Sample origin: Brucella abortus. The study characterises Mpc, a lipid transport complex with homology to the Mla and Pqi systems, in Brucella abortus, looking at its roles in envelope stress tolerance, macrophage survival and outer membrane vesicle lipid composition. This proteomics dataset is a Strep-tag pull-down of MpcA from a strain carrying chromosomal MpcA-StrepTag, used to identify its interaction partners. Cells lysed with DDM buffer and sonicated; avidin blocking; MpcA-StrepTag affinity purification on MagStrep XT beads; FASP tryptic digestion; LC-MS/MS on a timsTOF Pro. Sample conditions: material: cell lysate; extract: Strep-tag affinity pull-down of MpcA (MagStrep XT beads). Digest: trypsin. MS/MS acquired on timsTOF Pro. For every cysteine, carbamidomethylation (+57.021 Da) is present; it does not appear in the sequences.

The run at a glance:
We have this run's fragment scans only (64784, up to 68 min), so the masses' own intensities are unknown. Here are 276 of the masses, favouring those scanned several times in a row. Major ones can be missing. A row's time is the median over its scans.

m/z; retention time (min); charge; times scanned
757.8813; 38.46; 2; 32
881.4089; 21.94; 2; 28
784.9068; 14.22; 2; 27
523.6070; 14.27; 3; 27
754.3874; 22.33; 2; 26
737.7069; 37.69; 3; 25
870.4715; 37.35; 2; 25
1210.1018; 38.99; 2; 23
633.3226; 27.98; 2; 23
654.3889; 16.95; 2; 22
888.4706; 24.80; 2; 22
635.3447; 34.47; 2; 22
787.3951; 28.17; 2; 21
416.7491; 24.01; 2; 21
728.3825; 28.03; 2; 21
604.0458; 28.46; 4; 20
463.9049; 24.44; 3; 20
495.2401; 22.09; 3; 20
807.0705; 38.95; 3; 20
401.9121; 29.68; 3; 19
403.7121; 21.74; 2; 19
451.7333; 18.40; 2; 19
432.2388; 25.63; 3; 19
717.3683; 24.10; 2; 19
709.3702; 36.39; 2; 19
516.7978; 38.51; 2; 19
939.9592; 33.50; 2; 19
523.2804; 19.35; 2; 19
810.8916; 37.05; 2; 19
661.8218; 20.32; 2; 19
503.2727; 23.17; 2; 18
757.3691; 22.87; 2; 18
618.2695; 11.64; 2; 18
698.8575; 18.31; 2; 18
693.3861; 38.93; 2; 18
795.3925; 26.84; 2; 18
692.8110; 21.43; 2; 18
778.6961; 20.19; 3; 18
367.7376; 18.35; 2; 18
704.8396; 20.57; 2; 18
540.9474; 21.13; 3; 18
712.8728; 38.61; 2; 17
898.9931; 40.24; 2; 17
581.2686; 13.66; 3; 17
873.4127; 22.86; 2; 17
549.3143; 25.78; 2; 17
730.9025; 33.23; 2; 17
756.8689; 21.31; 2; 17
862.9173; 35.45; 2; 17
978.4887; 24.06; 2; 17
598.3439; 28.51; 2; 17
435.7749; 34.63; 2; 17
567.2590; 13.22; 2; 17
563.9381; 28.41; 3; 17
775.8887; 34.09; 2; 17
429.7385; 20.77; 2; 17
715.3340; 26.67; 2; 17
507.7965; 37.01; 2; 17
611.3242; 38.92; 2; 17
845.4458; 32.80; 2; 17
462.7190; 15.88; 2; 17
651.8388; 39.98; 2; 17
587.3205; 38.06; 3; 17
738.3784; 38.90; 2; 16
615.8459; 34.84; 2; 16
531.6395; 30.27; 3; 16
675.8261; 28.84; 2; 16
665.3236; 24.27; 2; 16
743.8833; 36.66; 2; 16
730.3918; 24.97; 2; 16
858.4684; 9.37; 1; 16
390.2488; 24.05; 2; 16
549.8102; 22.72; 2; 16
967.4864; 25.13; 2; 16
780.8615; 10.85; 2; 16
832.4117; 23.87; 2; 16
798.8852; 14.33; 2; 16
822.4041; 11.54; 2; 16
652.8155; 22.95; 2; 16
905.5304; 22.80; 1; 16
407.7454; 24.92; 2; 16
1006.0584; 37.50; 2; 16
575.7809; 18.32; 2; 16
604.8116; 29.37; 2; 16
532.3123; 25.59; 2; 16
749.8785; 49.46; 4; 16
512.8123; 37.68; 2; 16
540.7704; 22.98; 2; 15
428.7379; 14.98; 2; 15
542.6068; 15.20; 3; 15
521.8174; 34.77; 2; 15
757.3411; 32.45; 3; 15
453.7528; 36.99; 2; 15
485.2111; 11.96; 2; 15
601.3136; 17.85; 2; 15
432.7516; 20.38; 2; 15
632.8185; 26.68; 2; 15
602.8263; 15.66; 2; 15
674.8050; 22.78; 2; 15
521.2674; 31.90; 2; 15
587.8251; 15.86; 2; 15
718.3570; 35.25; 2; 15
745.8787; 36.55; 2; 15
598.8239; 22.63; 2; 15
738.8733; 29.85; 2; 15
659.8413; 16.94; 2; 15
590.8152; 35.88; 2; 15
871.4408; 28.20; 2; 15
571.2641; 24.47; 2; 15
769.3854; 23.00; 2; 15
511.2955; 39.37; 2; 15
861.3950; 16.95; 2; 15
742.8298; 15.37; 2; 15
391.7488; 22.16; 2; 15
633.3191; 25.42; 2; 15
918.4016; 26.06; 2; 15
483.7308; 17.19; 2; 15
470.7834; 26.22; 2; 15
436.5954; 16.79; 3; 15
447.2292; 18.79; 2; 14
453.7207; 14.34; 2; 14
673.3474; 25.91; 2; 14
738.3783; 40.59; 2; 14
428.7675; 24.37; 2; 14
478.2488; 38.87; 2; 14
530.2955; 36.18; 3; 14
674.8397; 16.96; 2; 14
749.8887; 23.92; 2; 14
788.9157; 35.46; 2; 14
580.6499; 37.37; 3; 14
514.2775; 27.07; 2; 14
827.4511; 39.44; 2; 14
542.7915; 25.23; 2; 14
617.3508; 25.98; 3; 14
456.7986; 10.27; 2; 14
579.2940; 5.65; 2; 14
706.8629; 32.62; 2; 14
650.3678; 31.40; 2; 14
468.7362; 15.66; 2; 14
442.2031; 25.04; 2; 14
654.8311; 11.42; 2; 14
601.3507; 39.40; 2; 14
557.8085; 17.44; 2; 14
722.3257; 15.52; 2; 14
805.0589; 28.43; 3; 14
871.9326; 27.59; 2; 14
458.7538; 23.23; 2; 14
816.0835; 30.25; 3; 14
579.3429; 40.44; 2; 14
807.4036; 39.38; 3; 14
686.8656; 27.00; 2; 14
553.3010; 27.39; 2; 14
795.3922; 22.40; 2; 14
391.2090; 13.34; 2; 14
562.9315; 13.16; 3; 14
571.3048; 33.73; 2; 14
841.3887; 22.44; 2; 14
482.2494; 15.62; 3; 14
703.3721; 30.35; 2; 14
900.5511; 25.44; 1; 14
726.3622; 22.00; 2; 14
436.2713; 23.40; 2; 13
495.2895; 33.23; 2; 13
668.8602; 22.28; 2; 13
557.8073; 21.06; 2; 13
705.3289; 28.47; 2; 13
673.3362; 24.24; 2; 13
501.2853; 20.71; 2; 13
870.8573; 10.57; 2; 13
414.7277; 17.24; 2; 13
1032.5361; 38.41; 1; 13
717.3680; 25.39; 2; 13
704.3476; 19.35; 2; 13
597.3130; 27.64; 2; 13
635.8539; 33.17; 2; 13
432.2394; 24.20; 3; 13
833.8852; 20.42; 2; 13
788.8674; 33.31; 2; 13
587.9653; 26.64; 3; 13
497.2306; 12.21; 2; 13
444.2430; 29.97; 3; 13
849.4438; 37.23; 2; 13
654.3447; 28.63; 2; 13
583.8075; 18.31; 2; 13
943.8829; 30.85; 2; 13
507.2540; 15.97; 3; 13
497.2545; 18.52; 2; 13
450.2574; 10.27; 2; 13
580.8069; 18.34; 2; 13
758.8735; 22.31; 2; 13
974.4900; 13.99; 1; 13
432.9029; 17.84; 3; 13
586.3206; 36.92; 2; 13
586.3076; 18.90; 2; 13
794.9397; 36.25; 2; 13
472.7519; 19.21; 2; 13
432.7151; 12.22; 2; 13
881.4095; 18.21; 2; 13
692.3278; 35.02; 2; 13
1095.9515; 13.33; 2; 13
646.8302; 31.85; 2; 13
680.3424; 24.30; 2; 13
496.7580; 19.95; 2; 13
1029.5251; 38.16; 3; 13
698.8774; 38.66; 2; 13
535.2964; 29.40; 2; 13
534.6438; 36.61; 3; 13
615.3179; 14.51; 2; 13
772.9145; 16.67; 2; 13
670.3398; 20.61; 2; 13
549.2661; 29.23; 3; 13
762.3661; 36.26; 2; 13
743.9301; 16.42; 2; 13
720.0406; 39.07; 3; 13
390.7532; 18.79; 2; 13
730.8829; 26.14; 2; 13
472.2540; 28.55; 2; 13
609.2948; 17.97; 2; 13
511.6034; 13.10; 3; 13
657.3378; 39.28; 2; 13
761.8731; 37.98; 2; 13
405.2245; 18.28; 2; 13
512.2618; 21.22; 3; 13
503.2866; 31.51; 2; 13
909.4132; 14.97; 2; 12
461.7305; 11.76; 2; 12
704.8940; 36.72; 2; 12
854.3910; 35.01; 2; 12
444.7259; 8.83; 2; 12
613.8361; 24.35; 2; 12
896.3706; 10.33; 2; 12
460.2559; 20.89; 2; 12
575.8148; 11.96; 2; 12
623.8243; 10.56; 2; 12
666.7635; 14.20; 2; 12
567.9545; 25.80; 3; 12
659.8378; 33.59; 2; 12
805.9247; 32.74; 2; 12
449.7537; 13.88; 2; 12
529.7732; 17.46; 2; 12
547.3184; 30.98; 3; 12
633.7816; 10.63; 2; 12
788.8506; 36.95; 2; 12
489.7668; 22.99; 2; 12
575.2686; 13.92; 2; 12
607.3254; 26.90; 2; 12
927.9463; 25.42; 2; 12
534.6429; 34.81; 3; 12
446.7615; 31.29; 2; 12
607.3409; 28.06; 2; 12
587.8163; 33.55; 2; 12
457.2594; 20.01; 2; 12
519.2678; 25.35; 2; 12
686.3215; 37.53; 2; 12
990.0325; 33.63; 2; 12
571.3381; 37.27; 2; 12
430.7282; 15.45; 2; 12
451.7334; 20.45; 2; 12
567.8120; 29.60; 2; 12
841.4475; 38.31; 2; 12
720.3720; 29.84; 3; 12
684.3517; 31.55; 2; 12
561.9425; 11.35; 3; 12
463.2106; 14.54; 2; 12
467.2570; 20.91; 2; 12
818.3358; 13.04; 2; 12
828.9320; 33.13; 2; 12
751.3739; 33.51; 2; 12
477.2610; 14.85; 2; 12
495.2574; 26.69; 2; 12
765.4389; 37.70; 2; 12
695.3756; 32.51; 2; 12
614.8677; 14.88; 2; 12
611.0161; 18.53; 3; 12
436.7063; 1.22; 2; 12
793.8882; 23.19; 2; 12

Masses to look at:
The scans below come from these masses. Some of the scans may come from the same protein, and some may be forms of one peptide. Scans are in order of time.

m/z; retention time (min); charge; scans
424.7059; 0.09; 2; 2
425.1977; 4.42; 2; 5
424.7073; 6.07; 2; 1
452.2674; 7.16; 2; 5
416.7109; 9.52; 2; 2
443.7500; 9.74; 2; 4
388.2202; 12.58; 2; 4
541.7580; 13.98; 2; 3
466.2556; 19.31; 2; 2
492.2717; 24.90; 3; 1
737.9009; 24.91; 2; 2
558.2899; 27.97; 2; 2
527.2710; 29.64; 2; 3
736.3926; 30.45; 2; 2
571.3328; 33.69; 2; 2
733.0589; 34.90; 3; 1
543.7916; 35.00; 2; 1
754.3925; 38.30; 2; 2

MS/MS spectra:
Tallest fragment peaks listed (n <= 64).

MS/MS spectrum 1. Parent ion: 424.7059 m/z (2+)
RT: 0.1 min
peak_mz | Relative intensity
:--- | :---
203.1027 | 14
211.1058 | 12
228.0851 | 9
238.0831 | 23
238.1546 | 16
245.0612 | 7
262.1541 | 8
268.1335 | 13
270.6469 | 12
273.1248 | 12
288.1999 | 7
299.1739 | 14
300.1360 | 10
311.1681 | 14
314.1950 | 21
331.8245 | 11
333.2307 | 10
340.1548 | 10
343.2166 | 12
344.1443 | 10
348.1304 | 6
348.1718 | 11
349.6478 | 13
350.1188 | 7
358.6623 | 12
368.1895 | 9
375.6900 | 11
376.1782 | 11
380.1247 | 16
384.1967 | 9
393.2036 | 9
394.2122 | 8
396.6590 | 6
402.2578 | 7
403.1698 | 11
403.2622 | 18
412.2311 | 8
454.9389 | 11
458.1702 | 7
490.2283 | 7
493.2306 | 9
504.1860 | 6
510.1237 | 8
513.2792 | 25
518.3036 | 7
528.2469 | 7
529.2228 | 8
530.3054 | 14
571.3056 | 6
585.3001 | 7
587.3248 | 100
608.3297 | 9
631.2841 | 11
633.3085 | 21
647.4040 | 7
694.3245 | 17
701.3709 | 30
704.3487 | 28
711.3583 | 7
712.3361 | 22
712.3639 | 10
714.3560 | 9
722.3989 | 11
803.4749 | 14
Assigned peaks: 288.20 is y2 +IR, 530.31 is y4 +QN, 587.32 is y5 +G, 701.37 is y6 +N, 513.28 is y4-NH3, 245.06 is b2-NH3
Rank 1: M(+15.99)NGQNIR
Confidence: 0.99
Competing matches: none found
From: Small ribosomal subunit protein uS10 (rpsJ, Q57CQ7)

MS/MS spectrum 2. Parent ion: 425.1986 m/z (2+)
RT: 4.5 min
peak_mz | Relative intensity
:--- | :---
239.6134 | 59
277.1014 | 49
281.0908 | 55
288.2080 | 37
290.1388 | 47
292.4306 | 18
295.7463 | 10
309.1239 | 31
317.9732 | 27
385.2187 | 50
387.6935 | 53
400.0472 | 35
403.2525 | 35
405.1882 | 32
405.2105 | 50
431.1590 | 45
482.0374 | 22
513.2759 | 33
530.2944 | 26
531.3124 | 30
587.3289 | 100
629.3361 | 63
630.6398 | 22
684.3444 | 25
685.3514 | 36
Assigned peaks: no ion series assigned
Rank 1: none found

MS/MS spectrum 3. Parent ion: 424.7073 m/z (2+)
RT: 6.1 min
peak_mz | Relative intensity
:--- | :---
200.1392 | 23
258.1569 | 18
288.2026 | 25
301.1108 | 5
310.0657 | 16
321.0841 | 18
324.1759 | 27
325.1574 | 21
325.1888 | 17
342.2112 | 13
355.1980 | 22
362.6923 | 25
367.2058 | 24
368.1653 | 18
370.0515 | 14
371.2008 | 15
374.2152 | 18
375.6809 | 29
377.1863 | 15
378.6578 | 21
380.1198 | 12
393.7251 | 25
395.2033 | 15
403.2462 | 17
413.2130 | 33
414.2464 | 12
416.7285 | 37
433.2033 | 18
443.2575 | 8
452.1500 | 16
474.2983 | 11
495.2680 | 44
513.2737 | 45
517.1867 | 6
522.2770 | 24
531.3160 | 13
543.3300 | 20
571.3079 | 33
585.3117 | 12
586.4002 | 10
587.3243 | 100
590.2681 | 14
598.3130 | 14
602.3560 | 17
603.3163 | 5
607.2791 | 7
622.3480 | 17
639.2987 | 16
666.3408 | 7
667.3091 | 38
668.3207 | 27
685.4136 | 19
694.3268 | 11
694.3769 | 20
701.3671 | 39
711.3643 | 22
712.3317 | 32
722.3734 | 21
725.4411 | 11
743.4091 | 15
The same precursor as scan 1, but 6 min later. Recurring here: that scan's y2, y5 and y6.
Assigned peaks: 288.20 is y2 +IR, 587.32 is y5 +GQN, 701.37 is y6 +N, 513.27 is y4-NH3
Rank 1: M(+15.99)NGQNIR
Confidence: 0.95
Competing matches: none found
From: Small ribosomal subunit protein uS10 (rpsJ, Q57CQ7)

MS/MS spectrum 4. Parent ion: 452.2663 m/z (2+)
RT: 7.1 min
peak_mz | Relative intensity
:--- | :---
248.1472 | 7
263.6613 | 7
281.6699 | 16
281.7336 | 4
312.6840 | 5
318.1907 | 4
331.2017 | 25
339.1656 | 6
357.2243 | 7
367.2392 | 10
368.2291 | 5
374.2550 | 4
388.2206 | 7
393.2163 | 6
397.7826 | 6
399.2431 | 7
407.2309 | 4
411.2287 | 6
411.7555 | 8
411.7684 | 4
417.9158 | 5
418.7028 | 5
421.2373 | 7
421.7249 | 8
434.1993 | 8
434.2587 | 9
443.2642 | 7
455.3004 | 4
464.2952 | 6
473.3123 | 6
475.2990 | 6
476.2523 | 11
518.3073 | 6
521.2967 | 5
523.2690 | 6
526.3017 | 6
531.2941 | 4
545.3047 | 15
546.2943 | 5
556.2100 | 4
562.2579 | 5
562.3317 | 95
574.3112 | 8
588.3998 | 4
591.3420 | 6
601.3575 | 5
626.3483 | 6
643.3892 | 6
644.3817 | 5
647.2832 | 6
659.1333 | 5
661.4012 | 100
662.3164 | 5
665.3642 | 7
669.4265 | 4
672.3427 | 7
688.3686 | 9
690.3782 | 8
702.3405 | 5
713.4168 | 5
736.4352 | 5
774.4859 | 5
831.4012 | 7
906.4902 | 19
Assigned peaks: 374.26 is y3 +AKR, 475.30 is y4 +T, 562.33 is y5 +S, 281.67 is y5++, 661.40 is y6 +V, 331.20 is y6++, 774.49 is y7 +I, 357.22 is y3-NH3, 545.30 is y5-NH3, 643.39 is y6-H2O, 411.23 is b4-H2O, 443.26 is precursor-H2O++, 388.22 is int(STAK)
Rank 1: EIVSTAKR
Confidence: 0.99
Competing matches: none found
From: Small ribosomal subunit protein uS10 (rpsJ, Q57CQ7)

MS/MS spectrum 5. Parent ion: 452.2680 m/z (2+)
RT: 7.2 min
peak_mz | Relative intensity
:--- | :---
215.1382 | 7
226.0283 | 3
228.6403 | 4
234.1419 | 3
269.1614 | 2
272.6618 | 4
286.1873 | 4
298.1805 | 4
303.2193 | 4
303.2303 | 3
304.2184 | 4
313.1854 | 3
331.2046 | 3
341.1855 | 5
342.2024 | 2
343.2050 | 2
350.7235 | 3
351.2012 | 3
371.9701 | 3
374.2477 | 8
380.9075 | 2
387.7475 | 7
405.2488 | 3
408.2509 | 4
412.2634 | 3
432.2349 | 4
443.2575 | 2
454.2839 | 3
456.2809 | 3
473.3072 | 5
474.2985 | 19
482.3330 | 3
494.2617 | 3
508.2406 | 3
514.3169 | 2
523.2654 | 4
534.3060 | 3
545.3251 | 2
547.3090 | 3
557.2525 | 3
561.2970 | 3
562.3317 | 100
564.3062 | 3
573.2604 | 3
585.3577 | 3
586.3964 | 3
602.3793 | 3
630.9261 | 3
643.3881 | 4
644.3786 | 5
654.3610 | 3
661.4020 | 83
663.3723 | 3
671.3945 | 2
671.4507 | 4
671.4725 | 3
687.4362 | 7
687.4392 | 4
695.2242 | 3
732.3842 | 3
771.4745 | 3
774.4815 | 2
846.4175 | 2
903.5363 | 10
Same precursor as scan 4 and at about the same time. Shared peaks include that scan's y3, y5, y6, y6++ and y7.
Assigned peaks: 303.22 is y2 +KR, 374.25 is y3 +A, 562.33 is y5 +ST, 661.40 is y6 +V, 331.20 is y6++, 774.48 is y7 +I, 387.75 is y7++, 342.20 is b3 +EIV, 286.19 is y2-NH3, 272.66 is y5-H2O++, 643.39 is y6-H2O, 644.38 is y6-NH3, 215.14 is a2, 443.26 is precursor-H2O++
Rank 1: EIVSTAKR
Confidence: 0.99
Competing matches: none found
From: Small ribosomal subunit protein uS10 (rpsJ, Q57CQ7)

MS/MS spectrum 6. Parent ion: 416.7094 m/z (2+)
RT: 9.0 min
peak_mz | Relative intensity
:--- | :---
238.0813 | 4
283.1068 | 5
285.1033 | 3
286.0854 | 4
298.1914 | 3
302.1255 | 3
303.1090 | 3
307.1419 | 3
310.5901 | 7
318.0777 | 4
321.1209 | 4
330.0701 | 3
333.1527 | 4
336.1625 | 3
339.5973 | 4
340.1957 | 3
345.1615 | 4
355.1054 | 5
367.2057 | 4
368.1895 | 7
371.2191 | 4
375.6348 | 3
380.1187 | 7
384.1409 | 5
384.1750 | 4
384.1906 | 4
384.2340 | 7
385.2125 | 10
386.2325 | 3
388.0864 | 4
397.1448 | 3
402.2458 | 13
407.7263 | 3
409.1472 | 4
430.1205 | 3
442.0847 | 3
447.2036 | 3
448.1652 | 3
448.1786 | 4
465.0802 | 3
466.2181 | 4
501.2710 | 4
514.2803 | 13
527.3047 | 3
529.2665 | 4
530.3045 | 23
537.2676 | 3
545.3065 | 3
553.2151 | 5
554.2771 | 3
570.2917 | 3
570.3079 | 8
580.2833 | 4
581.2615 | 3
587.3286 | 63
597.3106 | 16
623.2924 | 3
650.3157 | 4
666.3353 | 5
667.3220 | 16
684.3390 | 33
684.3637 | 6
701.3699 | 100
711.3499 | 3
Relative to scan 1, this peptide measures about 15.99 Da lighter. Shared peaks include that scan's y4, y5 and y6.
Assigned peaks: 402.25 is y3 +NIR, 530.30 is y4 +Q, 587.33 is y5 +G, 701.37 is y6 +N, 303.11 is b3 +MNG, 384.23 is y3-H2O, 684.34 is y6-NH3, 285.10 is b3-H2O, 286.09 is b3-NH3
Rank 1: MNGQNIR
Confidence: 0.99
Competing matches: none found
From: Small ribosomal subunit protein uS10 (rpsJ, Q57CQ7)

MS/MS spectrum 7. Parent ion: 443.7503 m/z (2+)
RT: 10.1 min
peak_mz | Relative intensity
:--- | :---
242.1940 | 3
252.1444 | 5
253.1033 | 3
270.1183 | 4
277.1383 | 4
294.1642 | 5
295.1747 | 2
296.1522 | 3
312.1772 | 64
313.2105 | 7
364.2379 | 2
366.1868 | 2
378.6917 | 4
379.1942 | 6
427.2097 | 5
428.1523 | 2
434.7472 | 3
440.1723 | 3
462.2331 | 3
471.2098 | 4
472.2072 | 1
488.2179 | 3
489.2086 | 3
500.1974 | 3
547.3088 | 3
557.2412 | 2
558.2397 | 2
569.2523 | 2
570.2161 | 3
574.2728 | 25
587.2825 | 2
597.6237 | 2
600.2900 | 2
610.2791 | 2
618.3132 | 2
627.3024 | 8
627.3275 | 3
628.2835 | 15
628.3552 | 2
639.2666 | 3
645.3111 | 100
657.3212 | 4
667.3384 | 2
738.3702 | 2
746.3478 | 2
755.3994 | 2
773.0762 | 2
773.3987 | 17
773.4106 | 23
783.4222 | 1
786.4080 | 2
Assigned peaks: 312.18 is y2 +HR, 427.21 is y3 +D, 574.27 is y4 +F, 645.31 is y5 +A, 773.41 is y6 +K, 557.24 is y4-NH3, 627.30 is y5-H2O, 628.28 is y5-NH3, 755.40 is y6-H2O, 378.69 is y6-NH3++, 434.75 is precursor-H2O++, 462.23 is int(KAFD)
Rank 1: LKAFDHR
Confidence: 0.99
Competing matches: none found
From: Small ribosomal subunit protein uS10 (rpsJ, Q57CQ7)

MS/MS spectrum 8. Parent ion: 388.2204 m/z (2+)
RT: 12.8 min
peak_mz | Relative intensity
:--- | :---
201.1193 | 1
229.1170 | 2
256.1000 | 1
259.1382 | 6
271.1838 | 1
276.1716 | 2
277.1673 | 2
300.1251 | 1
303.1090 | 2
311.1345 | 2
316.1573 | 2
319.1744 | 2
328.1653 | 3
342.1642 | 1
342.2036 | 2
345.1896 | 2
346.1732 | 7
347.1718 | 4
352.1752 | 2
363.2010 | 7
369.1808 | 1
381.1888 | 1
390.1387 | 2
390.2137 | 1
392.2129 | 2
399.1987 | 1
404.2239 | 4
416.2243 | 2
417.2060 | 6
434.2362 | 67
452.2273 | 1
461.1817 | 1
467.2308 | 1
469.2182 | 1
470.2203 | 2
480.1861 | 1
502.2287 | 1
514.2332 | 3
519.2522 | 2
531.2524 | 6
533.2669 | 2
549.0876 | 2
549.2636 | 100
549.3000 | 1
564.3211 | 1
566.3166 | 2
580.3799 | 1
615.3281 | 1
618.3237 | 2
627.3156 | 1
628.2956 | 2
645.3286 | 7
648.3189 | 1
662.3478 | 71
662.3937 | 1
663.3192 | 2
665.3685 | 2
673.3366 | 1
Assigned peaks: 363.20 is y3 +STR, 434.24 is y4 +A, 549.26 is y5 +D, 662.35 is y6 +L, 342.20 is b3 +ILD, 259.14 is y2-NH3, 345.19 is y3-H2O, 346.17 is y3-NH3, 416.22 is y4-H2O, 417.21 is y4-NH3, 531.25 is y5-H2O, 229.12 is int(LD)
Rank 1: ILDASTR
Confidence: 0.99
Competing matches: none found
From: Small ribosomal subunit protein uS10 (rpsJ, Q57CQ7)

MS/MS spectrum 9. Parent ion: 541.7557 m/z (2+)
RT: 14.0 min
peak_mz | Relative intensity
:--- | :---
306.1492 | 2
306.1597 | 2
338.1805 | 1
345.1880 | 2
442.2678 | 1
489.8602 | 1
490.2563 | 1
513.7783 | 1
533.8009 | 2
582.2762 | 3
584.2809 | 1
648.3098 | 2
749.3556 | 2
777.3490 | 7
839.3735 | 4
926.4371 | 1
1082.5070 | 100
Assigned peaks: 306.16 is y2 +MR, 582.28 is y4 +FE, 839.37 is y6 +EQ, 648.31 is b5, 777.35 is b6 +E, 345.19 is a3, 749.36 is a6, 1082.51 is precursor
Rank 1: SREQFEMR
Confidence: 0.90
Competing matches: none found
From: Small ribosomal subunit protein uS10 (rpsJ, Q57CQ7)

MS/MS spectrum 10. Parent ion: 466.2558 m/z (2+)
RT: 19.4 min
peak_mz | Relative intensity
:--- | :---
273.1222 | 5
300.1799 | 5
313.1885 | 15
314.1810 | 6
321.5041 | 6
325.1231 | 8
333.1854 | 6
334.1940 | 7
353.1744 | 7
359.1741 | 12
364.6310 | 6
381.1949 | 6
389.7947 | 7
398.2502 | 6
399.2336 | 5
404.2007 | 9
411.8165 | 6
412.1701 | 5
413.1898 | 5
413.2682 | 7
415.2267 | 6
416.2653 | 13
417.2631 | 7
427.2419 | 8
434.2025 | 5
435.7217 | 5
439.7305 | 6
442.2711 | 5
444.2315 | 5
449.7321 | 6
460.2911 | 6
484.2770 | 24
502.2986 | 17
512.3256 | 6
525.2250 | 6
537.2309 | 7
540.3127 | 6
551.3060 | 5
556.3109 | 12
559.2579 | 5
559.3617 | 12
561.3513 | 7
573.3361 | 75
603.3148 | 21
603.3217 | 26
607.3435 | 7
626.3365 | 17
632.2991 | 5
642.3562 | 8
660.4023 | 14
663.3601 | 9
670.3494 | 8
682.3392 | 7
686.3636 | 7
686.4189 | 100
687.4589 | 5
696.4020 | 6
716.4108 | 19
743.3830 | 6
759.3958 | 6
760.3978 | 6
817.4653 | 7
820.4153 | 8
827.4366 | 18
Assigned peaks: 502.30 is y4, 573.34 is y5 +A, 686.42 is y6 +L, 817.47 is y7 +M, 359.17 is b3 +NML, 556.31 is y5-NH3, 413.19 is b4-NH3, 313.19 is int(LAQ)
Rank 1: NMLAQVQK
Confidence: 0.99
Competing matches: none found
From: Na/Pi-cotransporter family protein (BruAb1_1476, Q57C30)

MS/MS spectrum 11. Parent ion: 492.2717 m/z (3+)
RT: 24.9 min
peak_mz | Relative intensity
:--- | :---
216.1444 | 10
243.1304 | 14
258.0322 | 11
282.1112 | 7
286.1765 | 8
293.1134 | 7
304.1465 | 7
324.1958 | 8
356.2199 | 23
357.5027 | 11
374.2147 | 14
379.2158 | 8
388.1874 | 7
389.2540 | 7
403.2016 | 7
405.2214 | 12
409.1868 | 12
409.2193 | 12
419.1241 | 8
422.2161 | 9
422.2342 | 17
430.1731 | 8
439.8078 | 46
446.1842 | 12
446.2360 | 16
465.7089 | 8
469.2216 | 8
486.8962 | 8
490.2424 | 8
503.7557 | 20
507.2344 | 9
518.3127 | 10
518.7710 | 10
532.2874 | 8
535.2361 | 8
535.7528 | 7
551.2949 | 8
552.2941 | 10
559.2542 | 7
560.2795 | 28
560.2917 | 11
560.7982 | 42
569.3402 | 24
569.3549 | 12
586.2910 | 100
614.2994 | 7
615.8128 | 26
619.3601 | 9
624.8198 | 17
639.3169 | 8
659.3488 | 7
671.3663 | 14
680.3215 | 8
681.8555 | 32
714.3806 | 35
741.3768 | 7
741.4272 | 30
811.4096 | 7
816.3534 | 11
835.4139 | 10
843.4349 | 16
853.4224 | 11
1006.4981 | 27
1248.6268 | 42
Assigned peaks: 374.21 is y3 +QAR, 586.29 is y5 +PD, 714.38 is y6 +K, 843.43 is y7 +E, 422.22 is y7++, 1006.50 is y8 +Y, 503.76 is y8++, 560.29 is y9++ +L, 1248.63 is y10 +E, 624.82 is y10++, 356.22 is b3 +IIE, 551.29 is b9++, 615.81 is y10-H2O++
Rank 1: IIELYEKPDQAR
Confidence: 0.99
Competing matches: none found
From: Na/Pi-cotransporter family protein (BruAb1_1476, Q57C30)

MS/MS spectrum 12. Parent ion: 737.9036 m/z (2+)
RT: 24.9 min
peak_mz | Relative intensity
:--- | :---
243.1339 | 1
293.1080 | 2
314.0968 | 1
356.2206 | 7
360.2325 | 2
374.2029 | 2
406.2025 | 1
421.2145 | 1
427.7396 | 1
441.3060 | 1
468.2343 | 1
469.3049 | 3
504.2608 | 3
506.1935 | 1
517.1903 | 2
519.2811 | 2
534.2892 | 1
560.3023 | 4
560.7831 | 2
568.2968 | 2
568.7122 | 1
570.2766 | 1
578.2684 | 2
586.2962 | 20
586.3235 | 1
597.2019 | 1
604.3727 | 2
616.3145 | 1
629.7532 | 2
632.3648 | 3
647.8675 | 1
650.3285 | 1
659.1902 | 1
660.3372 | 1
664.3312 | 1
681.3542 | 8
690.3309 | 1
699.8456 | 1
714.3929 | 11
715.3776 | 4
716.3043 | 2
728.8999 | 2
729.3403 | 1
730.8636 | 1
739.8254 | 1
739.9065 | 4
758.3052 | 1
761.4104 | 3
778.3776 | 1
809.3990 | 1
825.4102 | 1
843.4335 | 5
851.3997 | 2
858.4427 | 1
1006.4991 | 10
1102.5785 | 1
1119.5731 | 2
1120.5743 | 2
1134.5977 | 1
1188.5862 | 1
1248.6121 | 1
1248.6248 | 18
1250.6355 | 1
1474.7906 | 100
Same neutral mass as scan 11, at another charge and at about the same time. Recurring here: that scan's b3, y5, y6, y7, y8, y9++ and y10.
Assigned peaks: 586.30 is y5, 714.39 is y6 +K, 843.43 is y7 +E, 1006.50 is y8 +Y, 1119.57 is y9 +L, 560.30 is y9++, 1248.62 is y10 +E, 681.35 is y11++ +I, 356.22 is b3 +IIE, 469.30 is b4 +L, 632.36 is b5 +Y, 761.41 is b6 +E, 441.31 is a4, 604.37 is a5, 728.90 is precursor-H2O++, 1474.79 is precursor, 519.28 is int(IELY), 1120.57 is y9 isotope
Rank 1: IIELYEKPDQAR
Confidence: 0.99
Competing matches: none found
From: Na/Pi-cotransporter family protein (BruAb1_1476, Q57C30)

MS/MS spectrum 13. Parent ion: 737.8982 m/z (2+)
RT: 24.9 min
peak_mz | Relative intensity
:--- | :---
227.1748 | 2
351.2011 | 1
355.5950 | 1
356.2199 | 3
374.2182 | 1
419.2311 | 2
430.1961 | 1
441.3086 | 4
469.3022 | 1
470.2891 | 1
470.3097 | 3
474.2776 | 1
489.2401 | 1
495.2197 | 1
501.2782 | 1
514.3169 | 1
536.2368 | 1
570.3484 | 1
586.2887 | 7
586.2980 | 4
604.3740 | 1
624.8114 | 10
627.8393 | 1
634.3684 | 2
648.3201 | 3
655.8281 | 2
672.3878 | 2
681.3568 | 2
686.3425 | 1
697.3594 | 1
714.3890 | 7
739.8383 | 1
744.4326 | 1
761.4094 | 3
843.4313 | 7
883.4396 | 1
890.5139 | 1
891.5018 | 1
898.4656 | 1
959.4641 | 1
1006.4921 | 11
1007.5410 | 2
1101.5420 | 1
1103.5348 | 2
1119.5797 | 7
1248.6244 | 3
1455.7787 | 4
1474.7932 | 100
The same precursor as scan 12 and at about the same time. Recurring here: that scan's b6, y5, y6, y7, y8, y9, y10 and y11++.
Assigned peaks: 374.22 is y3 +QAR, 489.24 is y4 +D, 586.30 is y5 +P, 714.39 is y6 +K, 843.43 is y7 +E, 1006.49 is y8 +Y, 1119.58 is y9 +L, 1248.62 is y10 +E, 624.81 is y10++, 681.36 is y11++ +I, 227.17 is b2 +II, 356.22 is b3 +E, 469.30 is b4 +L, 761.41 is b6 +YE, 697.36 is y6-NH3, 441.31 is a4, 1474.79 is precursor
Rank 1: IIELYEKPDQAR
Confidence: 0.99
Competing matches: none found
From: Na/Pi-cotransporter family protein (BruAb1_1476, Q57C30)

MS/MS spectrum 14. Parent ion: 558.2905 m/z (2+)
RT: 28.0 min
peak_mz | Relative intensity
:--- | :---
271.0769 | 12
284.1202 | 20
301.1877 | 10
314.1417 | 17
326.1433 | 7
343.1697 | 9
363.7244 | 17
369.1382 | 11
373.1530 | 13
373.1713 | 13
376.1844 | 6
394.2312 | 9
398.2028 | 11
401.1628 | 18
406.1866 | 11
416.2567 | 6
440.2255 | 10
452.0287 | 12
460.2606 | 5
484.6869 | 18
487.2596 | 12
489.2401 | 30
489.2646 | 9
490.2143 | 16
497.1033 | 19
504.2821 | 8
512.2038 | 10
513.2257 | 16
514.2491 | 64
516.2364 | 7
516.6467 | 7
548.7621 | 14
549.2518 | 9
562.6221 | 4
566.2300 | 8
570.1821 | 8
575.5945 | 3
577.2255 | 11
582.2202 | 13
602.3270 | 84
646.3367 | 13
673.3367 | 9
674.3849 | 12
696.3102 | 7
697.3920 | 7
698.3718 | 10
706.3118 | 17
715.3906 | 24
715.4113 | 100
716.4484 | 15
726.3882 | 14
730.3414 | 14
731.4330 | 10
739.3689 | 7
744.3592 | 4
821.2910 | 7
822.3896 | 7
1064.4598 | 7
Assigned peaks: 489.24 is y4, 602.33 is y5 +I, 715.41 is y6 +L, 401.16 is b4, 514.25 is b5 +L, 343.17 is y3-NH3, 697.39 is y6-H2O, 698.37 is y6-NH3, 373.17 is a4
Rank 1: DGDILIEANR
Confidence: 0.90
Competing matches: none found
From: Peptidyl-tRNA hydrolase domain protein (BruAb1_2063, Q57AH0)

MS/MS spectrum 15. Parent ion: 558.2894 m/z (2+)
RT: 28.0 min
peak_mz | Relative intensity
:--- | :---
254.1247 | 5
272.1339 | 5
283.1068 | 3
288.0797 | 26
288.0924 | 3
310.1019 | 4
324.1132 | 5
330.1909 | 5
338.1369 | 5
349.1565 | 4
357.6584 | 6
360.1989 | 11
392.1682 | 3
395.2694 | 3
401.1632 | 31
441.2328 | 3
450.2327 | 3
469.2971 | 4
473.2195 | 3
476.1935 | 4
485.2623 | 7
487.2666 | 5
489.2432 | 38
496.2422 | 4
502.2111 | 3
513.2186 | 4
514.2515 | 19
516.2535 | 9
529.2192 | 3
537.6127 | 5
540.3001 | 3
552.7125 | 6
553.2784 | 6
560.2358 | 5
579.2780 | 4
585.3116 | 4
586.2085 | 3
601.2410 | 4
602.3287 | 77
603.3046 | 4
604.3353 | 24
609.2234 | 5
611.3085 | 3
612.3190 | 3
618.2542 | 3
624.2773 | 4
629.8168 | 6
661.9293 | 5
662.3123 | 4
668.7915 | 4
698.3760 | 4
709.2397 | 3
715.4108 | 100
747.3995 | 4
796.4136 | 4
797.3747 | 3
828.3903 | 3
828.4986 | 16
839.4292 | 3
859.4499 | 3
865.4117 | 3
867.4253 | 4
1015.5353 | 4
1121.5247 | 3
Same precursor as scan 14 and at about the same time. The peaks in common include scan 14's b4, b5, y4, y5 and y6.
Assigned peaks: 360.20 is y3 +ANR, 489.24 is y4 +E, 602.33 is y5 +I, 715.41 is y6 +L, 828.50 is y7 +I, 288.08 is b3 +DGD, 401.16 is b4 +I, 514.25 is b5 +L, 272.13 is y2-NH3, 698.38 is y6-NH3, 496.24 is b5-H2O
Rank 1: DGDILIEANR
Confidence: 0.99
Competing matches: none found
From: Peptidyl-tRNA hydrolase domain protein (BruAb1_2063, Q57AH0)

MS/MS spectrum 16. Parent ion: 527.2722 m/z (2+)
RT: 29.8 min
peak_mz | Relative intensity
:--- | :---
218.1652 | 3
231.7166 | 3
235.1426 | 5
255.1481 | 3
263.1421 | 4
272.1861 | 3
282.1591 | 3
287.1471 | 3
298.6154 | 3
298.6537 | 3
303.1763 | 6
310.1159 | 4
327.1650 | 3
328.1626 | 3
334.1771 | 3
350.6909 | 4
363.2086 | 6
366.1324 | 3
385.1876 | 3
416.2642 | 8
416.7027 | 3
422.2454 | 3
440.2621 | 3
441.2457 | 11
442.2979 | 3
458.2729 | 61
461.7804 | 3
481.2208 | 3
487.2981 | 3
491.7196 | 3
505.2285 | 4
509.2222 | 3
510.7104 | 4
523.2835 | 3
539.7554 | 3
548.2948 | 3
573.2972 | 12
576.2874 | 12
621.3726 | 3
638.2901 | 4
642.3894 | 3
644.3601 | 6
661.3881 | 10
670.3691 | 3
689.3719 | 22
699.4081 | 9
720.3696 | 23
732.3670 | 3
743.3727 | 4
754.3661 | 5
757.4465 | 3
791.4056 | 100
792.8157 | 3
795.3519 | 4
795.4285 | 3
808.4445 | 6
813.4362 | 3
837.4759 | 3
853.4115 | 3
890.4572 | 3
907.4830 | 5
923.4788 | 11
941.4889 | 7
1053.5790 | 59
Assigned peaks: 458.27 is y4, 573.30 is y5 +D, 720.37 is y6 +F, 791.41 is y7 +A, 263.14 is b2 +YV, 334.18 is b3 +A, 440.26 is y4-H2O, 441.25 is y4-NH3, 235.14 is a2
Rank 1: YVAFDPVSR
Confidence: 0.99
Competing matches: none found
From: Threonylcarbamoyl-AMP synthase (BruAb1_0428, Q57EW0)

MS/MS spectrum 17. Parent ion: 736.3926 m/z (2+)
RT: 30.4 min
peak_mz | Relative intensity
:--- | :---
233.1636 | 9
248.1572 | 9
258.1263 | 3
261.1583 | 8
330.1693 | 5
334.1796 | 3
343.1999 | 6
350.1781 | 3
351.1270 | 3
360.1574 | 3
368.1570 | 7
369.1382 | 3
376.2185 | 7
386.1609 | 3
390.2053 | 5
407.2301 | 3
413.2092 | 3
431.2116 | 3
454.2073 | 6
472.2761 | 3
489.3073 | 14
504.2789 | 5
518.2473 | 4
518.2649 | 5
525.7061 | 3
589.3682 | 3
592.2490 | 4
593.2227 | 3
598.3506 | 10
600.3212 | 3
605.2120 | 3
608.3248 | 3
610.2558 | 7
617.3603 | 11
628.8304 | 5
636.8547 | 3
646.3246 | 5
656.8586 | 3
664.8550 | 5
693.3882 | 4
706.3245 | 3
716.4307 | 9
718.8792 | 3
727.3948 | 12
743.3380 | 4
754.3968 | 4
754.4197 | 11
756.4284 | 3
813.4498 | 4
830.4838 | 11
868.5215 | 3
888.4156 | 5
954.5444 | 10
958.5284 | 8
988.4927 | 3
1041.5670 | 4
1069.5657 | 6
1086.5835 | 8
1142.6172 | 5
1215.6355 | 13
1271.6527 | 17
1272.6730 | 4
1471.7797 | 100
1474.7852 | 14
Assigned peaks: 504.28 is y4, 617.36 is y5 +L, 754.42 is y6 +H, 954.54 is y8 +SI, 1041.57 is y9 +S, 1142.62 is y10 +T, 1271.65 is y11 +E, 330.17 is b3 +SIE, 431.21 is b4 +T, 518.25 is b5 +S, 413.21 is b4-H2O, 727.39 is precursor-H2O++, 1471.78 is precursor
Rank 1: SIETSSIHLDTIR
Confidence: 0.99
Competing matches: none found
From: Na/Pi-cotransporter family protein (BruAb1_1476, Q57C30)

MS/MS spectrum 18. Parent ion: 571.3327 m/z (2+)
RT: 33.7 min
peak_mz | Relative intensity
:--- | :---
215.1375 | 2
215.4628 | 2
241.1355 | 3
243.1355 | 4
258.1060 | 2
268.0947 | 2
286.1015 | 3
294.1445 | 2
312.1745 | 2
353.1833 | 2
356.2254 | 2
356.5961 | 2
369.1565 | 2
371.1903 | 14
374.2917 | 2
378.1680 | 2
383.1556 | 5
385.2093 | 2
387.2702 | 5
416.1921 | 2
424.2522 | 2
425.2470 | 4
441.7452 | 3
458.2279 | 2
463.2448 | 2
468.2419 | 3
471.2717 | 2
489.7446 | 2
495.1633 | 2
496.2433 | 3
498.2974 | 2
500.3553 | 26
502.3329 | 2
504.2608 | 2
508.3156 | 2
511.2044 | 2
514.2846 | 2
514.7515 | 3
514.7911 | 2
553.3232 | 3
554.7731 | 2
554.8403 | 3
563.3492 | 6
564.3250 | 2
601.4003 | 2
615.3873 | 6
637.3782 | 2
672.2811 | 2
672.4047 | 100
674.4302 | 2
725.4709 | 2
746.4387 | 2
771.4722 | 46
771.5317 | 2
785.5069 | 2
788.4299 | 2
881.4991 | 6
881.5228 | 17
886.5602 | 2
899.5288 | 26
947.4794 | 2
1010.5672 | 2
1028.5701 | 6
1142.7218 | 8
Assigned peaks: 387.27 is y3 +IVR, 500.36 is y4 +I, 615.39 is y5 +D, 672.40 is y6 +G, 771.47 is y7 +V, 899.53 is y8 +Q, 1028.57 is y9 +E, 514.79 is y9++, 243.14 is b2 +LE, 371.19 is b3 +Q, 881.52 is y8-H2O, 1010.57 is y9-H2O, 353.18 is b3-H2O, 215.14 is a2, 258.11 is int(EQ), 385.21 is int(VGDI)
Rank 1: LEQVGDIIVR
Confidence: 0.99
Competing matches: none found
From: Na/Pi-cotransporter family protein (BruAb1_1476, Q57C30)

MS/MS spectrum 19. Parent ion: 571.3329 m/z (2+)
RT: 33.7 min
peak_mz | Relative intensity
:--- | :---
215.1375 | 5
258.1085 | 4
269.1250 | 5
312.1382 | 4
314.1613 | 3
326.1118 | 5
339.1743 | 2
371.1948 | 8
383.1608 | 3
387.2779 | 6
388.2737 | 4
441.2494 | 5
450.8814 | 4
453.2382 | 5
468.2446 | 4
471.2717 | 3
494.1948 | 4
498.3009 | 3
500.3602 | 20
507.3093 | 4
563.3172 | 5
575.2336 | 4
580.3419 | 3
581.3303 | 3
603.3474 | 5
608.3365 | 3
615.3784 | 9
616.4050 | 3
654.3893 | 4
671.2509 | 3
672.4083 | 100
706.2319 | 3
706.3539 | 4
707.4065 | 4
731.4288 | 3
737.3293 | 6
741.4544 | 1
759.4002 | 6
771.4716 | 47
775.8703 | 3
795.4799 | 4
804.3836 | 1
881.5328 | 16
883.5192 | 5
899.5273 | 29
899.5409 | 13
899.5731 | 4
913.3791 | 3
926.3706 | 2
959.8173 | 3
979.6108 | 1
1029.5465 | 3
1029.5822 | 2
Same precursor as scan 18 and at about the same time. The peaks in common include scan 18's b3, y3, y4, y5, y6, y7 and y8.
Assigned peaks: 387.28 is y3 +IVR, 500.36 is y4 +I, 615.38 is y5 +D, 672.41 is y6 +G, 771.47 is y7 +V, 899.53 is y8 +Q, 371.19 is b3 +LEQ, 654.39 is y6-H2O, 881.53 is y8-H2O, 453.24 is b4-NH3, 215.14 is a2, 258.11 is int(EQ)
Rank 1: LEQVGDIIVR
Confidence: 0.99
Competing matches: none found
From: Na/Pi-cotransporter family protein (BruAb1_1476, Q57C30)

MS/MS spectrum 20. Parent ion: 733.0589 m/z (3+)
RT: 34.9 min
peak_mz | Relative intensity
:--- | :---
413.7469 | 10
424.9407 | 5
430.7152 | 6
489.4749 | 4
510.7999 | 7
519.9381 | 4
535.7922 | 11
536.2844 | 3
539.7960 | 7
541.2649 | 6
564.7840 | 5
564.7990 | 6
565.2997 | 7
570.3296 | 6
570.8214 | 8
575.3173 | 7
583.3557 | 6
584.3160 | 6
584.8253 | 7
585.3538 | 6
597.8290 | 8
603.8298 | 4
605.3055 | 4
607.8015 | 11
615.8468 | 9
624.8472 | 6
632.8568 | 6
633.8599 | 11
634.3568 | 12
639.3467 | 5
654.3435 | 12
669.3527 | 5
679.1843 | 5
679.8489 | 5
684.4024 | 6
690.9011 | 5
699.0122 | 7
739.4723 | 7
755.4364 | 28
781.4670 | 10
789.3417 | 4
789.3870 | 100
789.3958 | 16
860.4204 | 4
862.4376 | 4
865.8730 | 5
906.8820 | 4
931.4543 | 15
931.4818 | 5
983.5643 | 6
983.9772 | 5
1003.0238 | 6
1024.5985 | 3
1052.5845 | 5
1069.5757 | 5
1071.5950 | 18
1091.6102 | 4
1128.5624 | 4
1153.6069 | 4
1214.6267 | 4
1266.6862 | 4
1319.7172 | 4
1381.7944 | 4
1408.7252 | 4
Assigned peaks: 605.31 is y6, 789.39 is y8 +PS, 860.42 is y9 +A, 430.72 is y9++, 931.45 is y10 +A, 1214.63 is y13 +SPV, 607.80 is y13++, 583.36 is b5, 684.40 is b6 +T, 755.44 is b7 +A, 983.56 is b9 +LD, 535.79 is b10++ +S, 584.32 is b11++ +P, 1266.69 is b12 +V, 633.86 is b12++, 1052.58 is b10-H2O, 575.32 is b11-H2O++, 624.85 is b12-H2O++, 1319.72 is b13-H2O, 931.48 is b19-NH3++, 1003.02 is b21-H2O++, 634.36 is b12++ isotope
Rank 1: VRDVITALDSPVAAPSANTSGR
Confidence: 0.90
Competing matches: none found
From: Threonylcarbamoyl-AMP synthase (BruAb1_0428, Q57EW0)

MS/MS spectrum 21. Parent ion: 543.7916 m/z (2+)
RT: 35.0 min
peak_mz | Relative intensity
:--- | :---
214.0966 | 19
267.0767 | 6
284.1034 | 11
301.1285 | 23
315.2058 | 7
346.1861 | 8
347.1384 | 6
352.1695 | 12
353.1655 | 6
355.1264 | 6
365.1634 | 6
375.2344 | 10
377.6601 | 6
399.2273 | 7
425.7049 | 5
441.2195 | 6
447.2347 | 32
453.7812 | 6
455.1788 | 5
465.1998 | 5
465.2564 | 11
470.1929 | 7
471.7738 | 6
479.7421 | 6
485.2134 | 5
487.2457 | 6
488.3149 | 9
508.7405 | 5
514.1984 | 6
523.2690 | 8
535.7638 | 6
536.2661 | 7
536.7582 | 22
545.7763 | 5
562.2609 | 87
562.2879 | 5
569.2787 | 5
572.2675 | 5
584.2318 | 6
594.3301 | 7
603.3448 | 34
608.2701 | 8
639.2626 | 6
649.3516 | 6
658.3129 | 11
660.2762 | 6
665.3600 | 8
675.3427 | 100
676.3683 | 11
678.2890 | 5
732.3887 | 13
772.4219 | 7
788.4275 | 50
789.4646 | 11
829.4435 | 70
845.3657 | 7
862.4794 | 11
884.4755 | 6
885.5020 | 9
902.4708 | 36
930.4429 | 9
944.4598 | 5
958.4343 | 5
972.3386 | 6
Assigned peaks: 375.23 is y3 +LSR, 488.31 is y4 +I, 603.34 is y5 +D, 732.39 is y6 +E, 829.44 is y7 +P, 471.77 is y8++ +L
Rank 1: SGLPEDILSR
Confidence: 0.99
Competing matches: none found
From: Peptidyl-tRNA hydrolase domain protein (BruAb1_2063, Q57AH0)
Probable second peptide in the scan: WNILDTGNR (2+, m/z 544.78): 301.13 is b2, 346.19 is y3, 562.26 is y5, 675.34 is y6, 788.43 is y7, 902.47 is y8

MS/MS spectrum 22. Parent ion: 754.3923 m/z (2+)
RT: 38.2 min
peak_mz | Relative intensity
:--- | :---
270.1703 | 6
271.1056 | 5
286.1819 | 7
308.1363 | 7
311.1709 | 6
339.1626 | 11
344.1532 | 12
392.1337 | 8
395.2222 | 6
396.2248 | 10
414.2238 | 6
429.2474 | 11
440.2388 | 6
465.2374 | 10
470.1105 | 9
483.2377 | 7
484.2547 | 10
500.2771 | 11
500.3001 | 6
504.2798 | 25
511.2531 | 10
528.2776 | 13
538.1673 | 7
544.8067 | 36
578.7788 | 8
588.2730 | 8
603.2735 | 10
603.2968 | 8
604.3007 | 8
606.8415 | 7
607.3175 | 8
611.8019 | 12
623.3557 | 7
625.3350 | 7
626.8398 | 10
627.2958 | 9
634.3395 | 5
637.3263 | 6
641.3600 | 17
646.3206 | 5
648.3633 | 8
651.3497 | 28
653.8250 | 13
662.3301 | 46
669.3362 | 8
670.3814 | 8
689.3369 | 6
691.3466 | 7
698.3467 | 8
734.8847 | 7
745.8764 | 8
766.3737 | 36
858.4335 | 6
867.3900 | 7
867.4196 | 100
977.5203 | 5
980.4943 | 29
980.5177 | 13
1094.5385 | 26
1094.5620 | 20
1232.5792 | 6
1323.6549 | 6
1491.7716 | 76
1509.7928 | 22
Assigned peaks: 504.28 is y4, 651.35 is y5 +F, 766.37 is y6 +D, 867.42 is y7 +T, 980.49 is y8 +L, 1094.54 is y9 +N, 611.80 is y10++ +Q, 1323.65 is y11 +T, 662.33 is y11++, 528.28 is b5, 641.36 is b6 +L, 603.30 is y10-NH3++, 653.83 is y11-NH3++, 689.34 is y12-NH3++, 396.22 is b4-H2O, 511.25 is b5-NH3, 623.36 is b6-H2O, 745.88 is precursor-NH3++, 344.15 is int(TQN)
Rank 1: LATQNLTDFESLR
Confidence: 0.99
Competing matches: none found
From: Na/Pi-cotransporter family protein (BruAb1_1476, Q57C30)

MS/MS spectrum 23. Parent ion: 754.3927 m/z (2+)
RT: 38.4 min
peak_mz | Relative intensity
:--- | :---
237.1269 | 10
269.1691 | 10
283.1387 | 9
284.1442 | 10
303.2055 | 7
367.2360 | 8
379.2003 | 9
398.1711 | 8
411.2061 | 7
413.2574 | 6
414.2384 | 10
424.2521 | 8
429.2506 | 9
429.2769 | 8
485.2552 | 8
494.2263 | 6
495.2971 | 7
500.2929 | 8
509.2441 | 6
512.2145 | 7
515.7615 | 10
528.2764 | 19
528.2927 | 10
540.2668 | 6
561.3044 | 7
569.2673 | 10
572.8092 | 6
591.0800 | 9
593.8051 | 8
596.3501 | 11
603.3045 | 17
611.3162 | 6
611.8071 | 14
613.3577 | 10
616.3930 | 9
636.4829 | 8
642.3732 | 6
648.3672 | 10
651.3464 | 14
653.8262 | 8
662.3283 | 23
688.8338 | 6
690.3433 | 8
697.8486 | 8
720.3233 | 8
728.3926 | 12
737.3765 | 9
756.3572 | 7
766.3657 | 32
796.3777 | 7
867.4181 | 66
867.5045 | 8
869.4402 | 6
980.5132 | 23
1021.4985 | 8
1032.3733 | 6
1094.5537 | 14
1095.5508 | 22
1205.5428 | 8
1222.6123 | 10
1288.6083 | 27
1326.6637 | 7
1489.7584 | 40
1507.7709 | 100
The same precursor as scan 22 and at about the same time. Recurring here: scan 22's b5, y5, y6, y7, y8, y9, y10++ and y11++.
Assigned peaks: 651.35 is y5, 766.37 is y6 +D, 867.42 is y7 +T, 980.51 is y8 +L, 1094.55 is y9 +N, 1222.61 is y10 +Q, 611.81 is y10++, 662.33 is y11++ +T, 697.85 is y12++ +A, 414.24 is b4, 528.28 is b5 +N, 603.30 is y10-NH3++, 653.83 is y11-NH3++, 688.83 is y12-H2O++, 1507.77 is precursor
Rank 1: LATQNLTDFESLR
Confidence: 0.99
Competing matches: none found
From: Na/Pi-cotransporter family protein (BruAb1_1476, Q57C30)

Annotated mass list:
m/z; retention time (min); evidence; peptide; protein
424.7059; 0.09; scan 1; M(+15.99)NGQNIR; rpsJ
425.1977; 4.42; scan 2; unknown; -
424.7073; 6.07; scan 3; M(+15.99)NGQNIR; rpsJ
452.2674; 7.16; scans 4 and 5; EIVSTAKR; rpsJ
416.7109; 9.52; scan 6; MNGQNIR; rpsJ
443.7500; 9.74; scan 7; LKAFDHR; rpsJ
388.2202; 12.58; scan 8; ILDASTR; rpsJ
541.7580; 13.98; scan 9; SREQFEMR; rpsJ
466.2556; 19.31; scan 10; NMLAQVQK; Na/Pi-cotransporter family protein (Q57C30)
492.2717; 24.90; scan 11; IIELYEKPDQAR; Na/Pi-cotransporter family protein (Q57C30)
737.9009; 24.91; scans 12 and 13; IIELYEKPDQAR; Na/Pi-cotransporter family protein (Q57C30)
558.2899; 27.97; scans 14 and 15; DGDILIEANR; Peptidyl-tRNA hydrolase domain protein (Q57AH0)
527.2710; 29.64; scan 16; YVAFDPVSR; Threonylcarbamoyl-AMP synthase (Q57EW0)
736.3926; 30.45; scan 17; SIETSSIHLDTIR; Na/Pi-cotransporter family protein (Q57C30)
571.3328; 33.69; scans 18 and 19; LEQVGDIIVR; Na/Pi-cotransporter family protein (Q57C30)
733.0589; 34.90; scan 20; VRDVITALDSPVAAPSANTSGR; Threonylcarbamoyl-AMP synthase (Q57EW0)
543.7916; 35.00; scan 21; SGLPEDILSR; Peptidyl-tRNA hydrolase domain protein (Q57AH0)
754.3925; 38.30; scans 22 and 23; LATQNLTDFESLR; Na/Pi-cotransporter family protein (Q57C30)

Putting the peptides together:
- Scans 1, 3, 4, 5, 6, 7, 8 and 9: 5 peptides of Small ribosomal subunit protein uS10 (rpsJ, Q57CQ7). These scans cover residues 1-7, 10-31 and 61-68 of its 102 residues.
- Scans 10, 11, 12, 13, 17, 18, 19, 22 and 23: 5 peptides of Na/Pi-cotransporter family protein (BruAb1_1476, Q57C30). These scans cover residues 362-373, 398-410, 421-438 and 512-524 of its 558 residues.
- Scans 14, 15 and 21: 2 peptides of Peptidyl-tRNA hydrolase domain protein (BruAb1_2063, Q57AH0). These scans cover residues 56-65 and 77-86 of its 149 residues.
- Scans 16 and 20: 2 peptides of Threonylcarbamoyl-AMP synthase (BruAb1_0428, Q57EW0). These scans cover residues 73-81 and 128-149 of its 323 residues.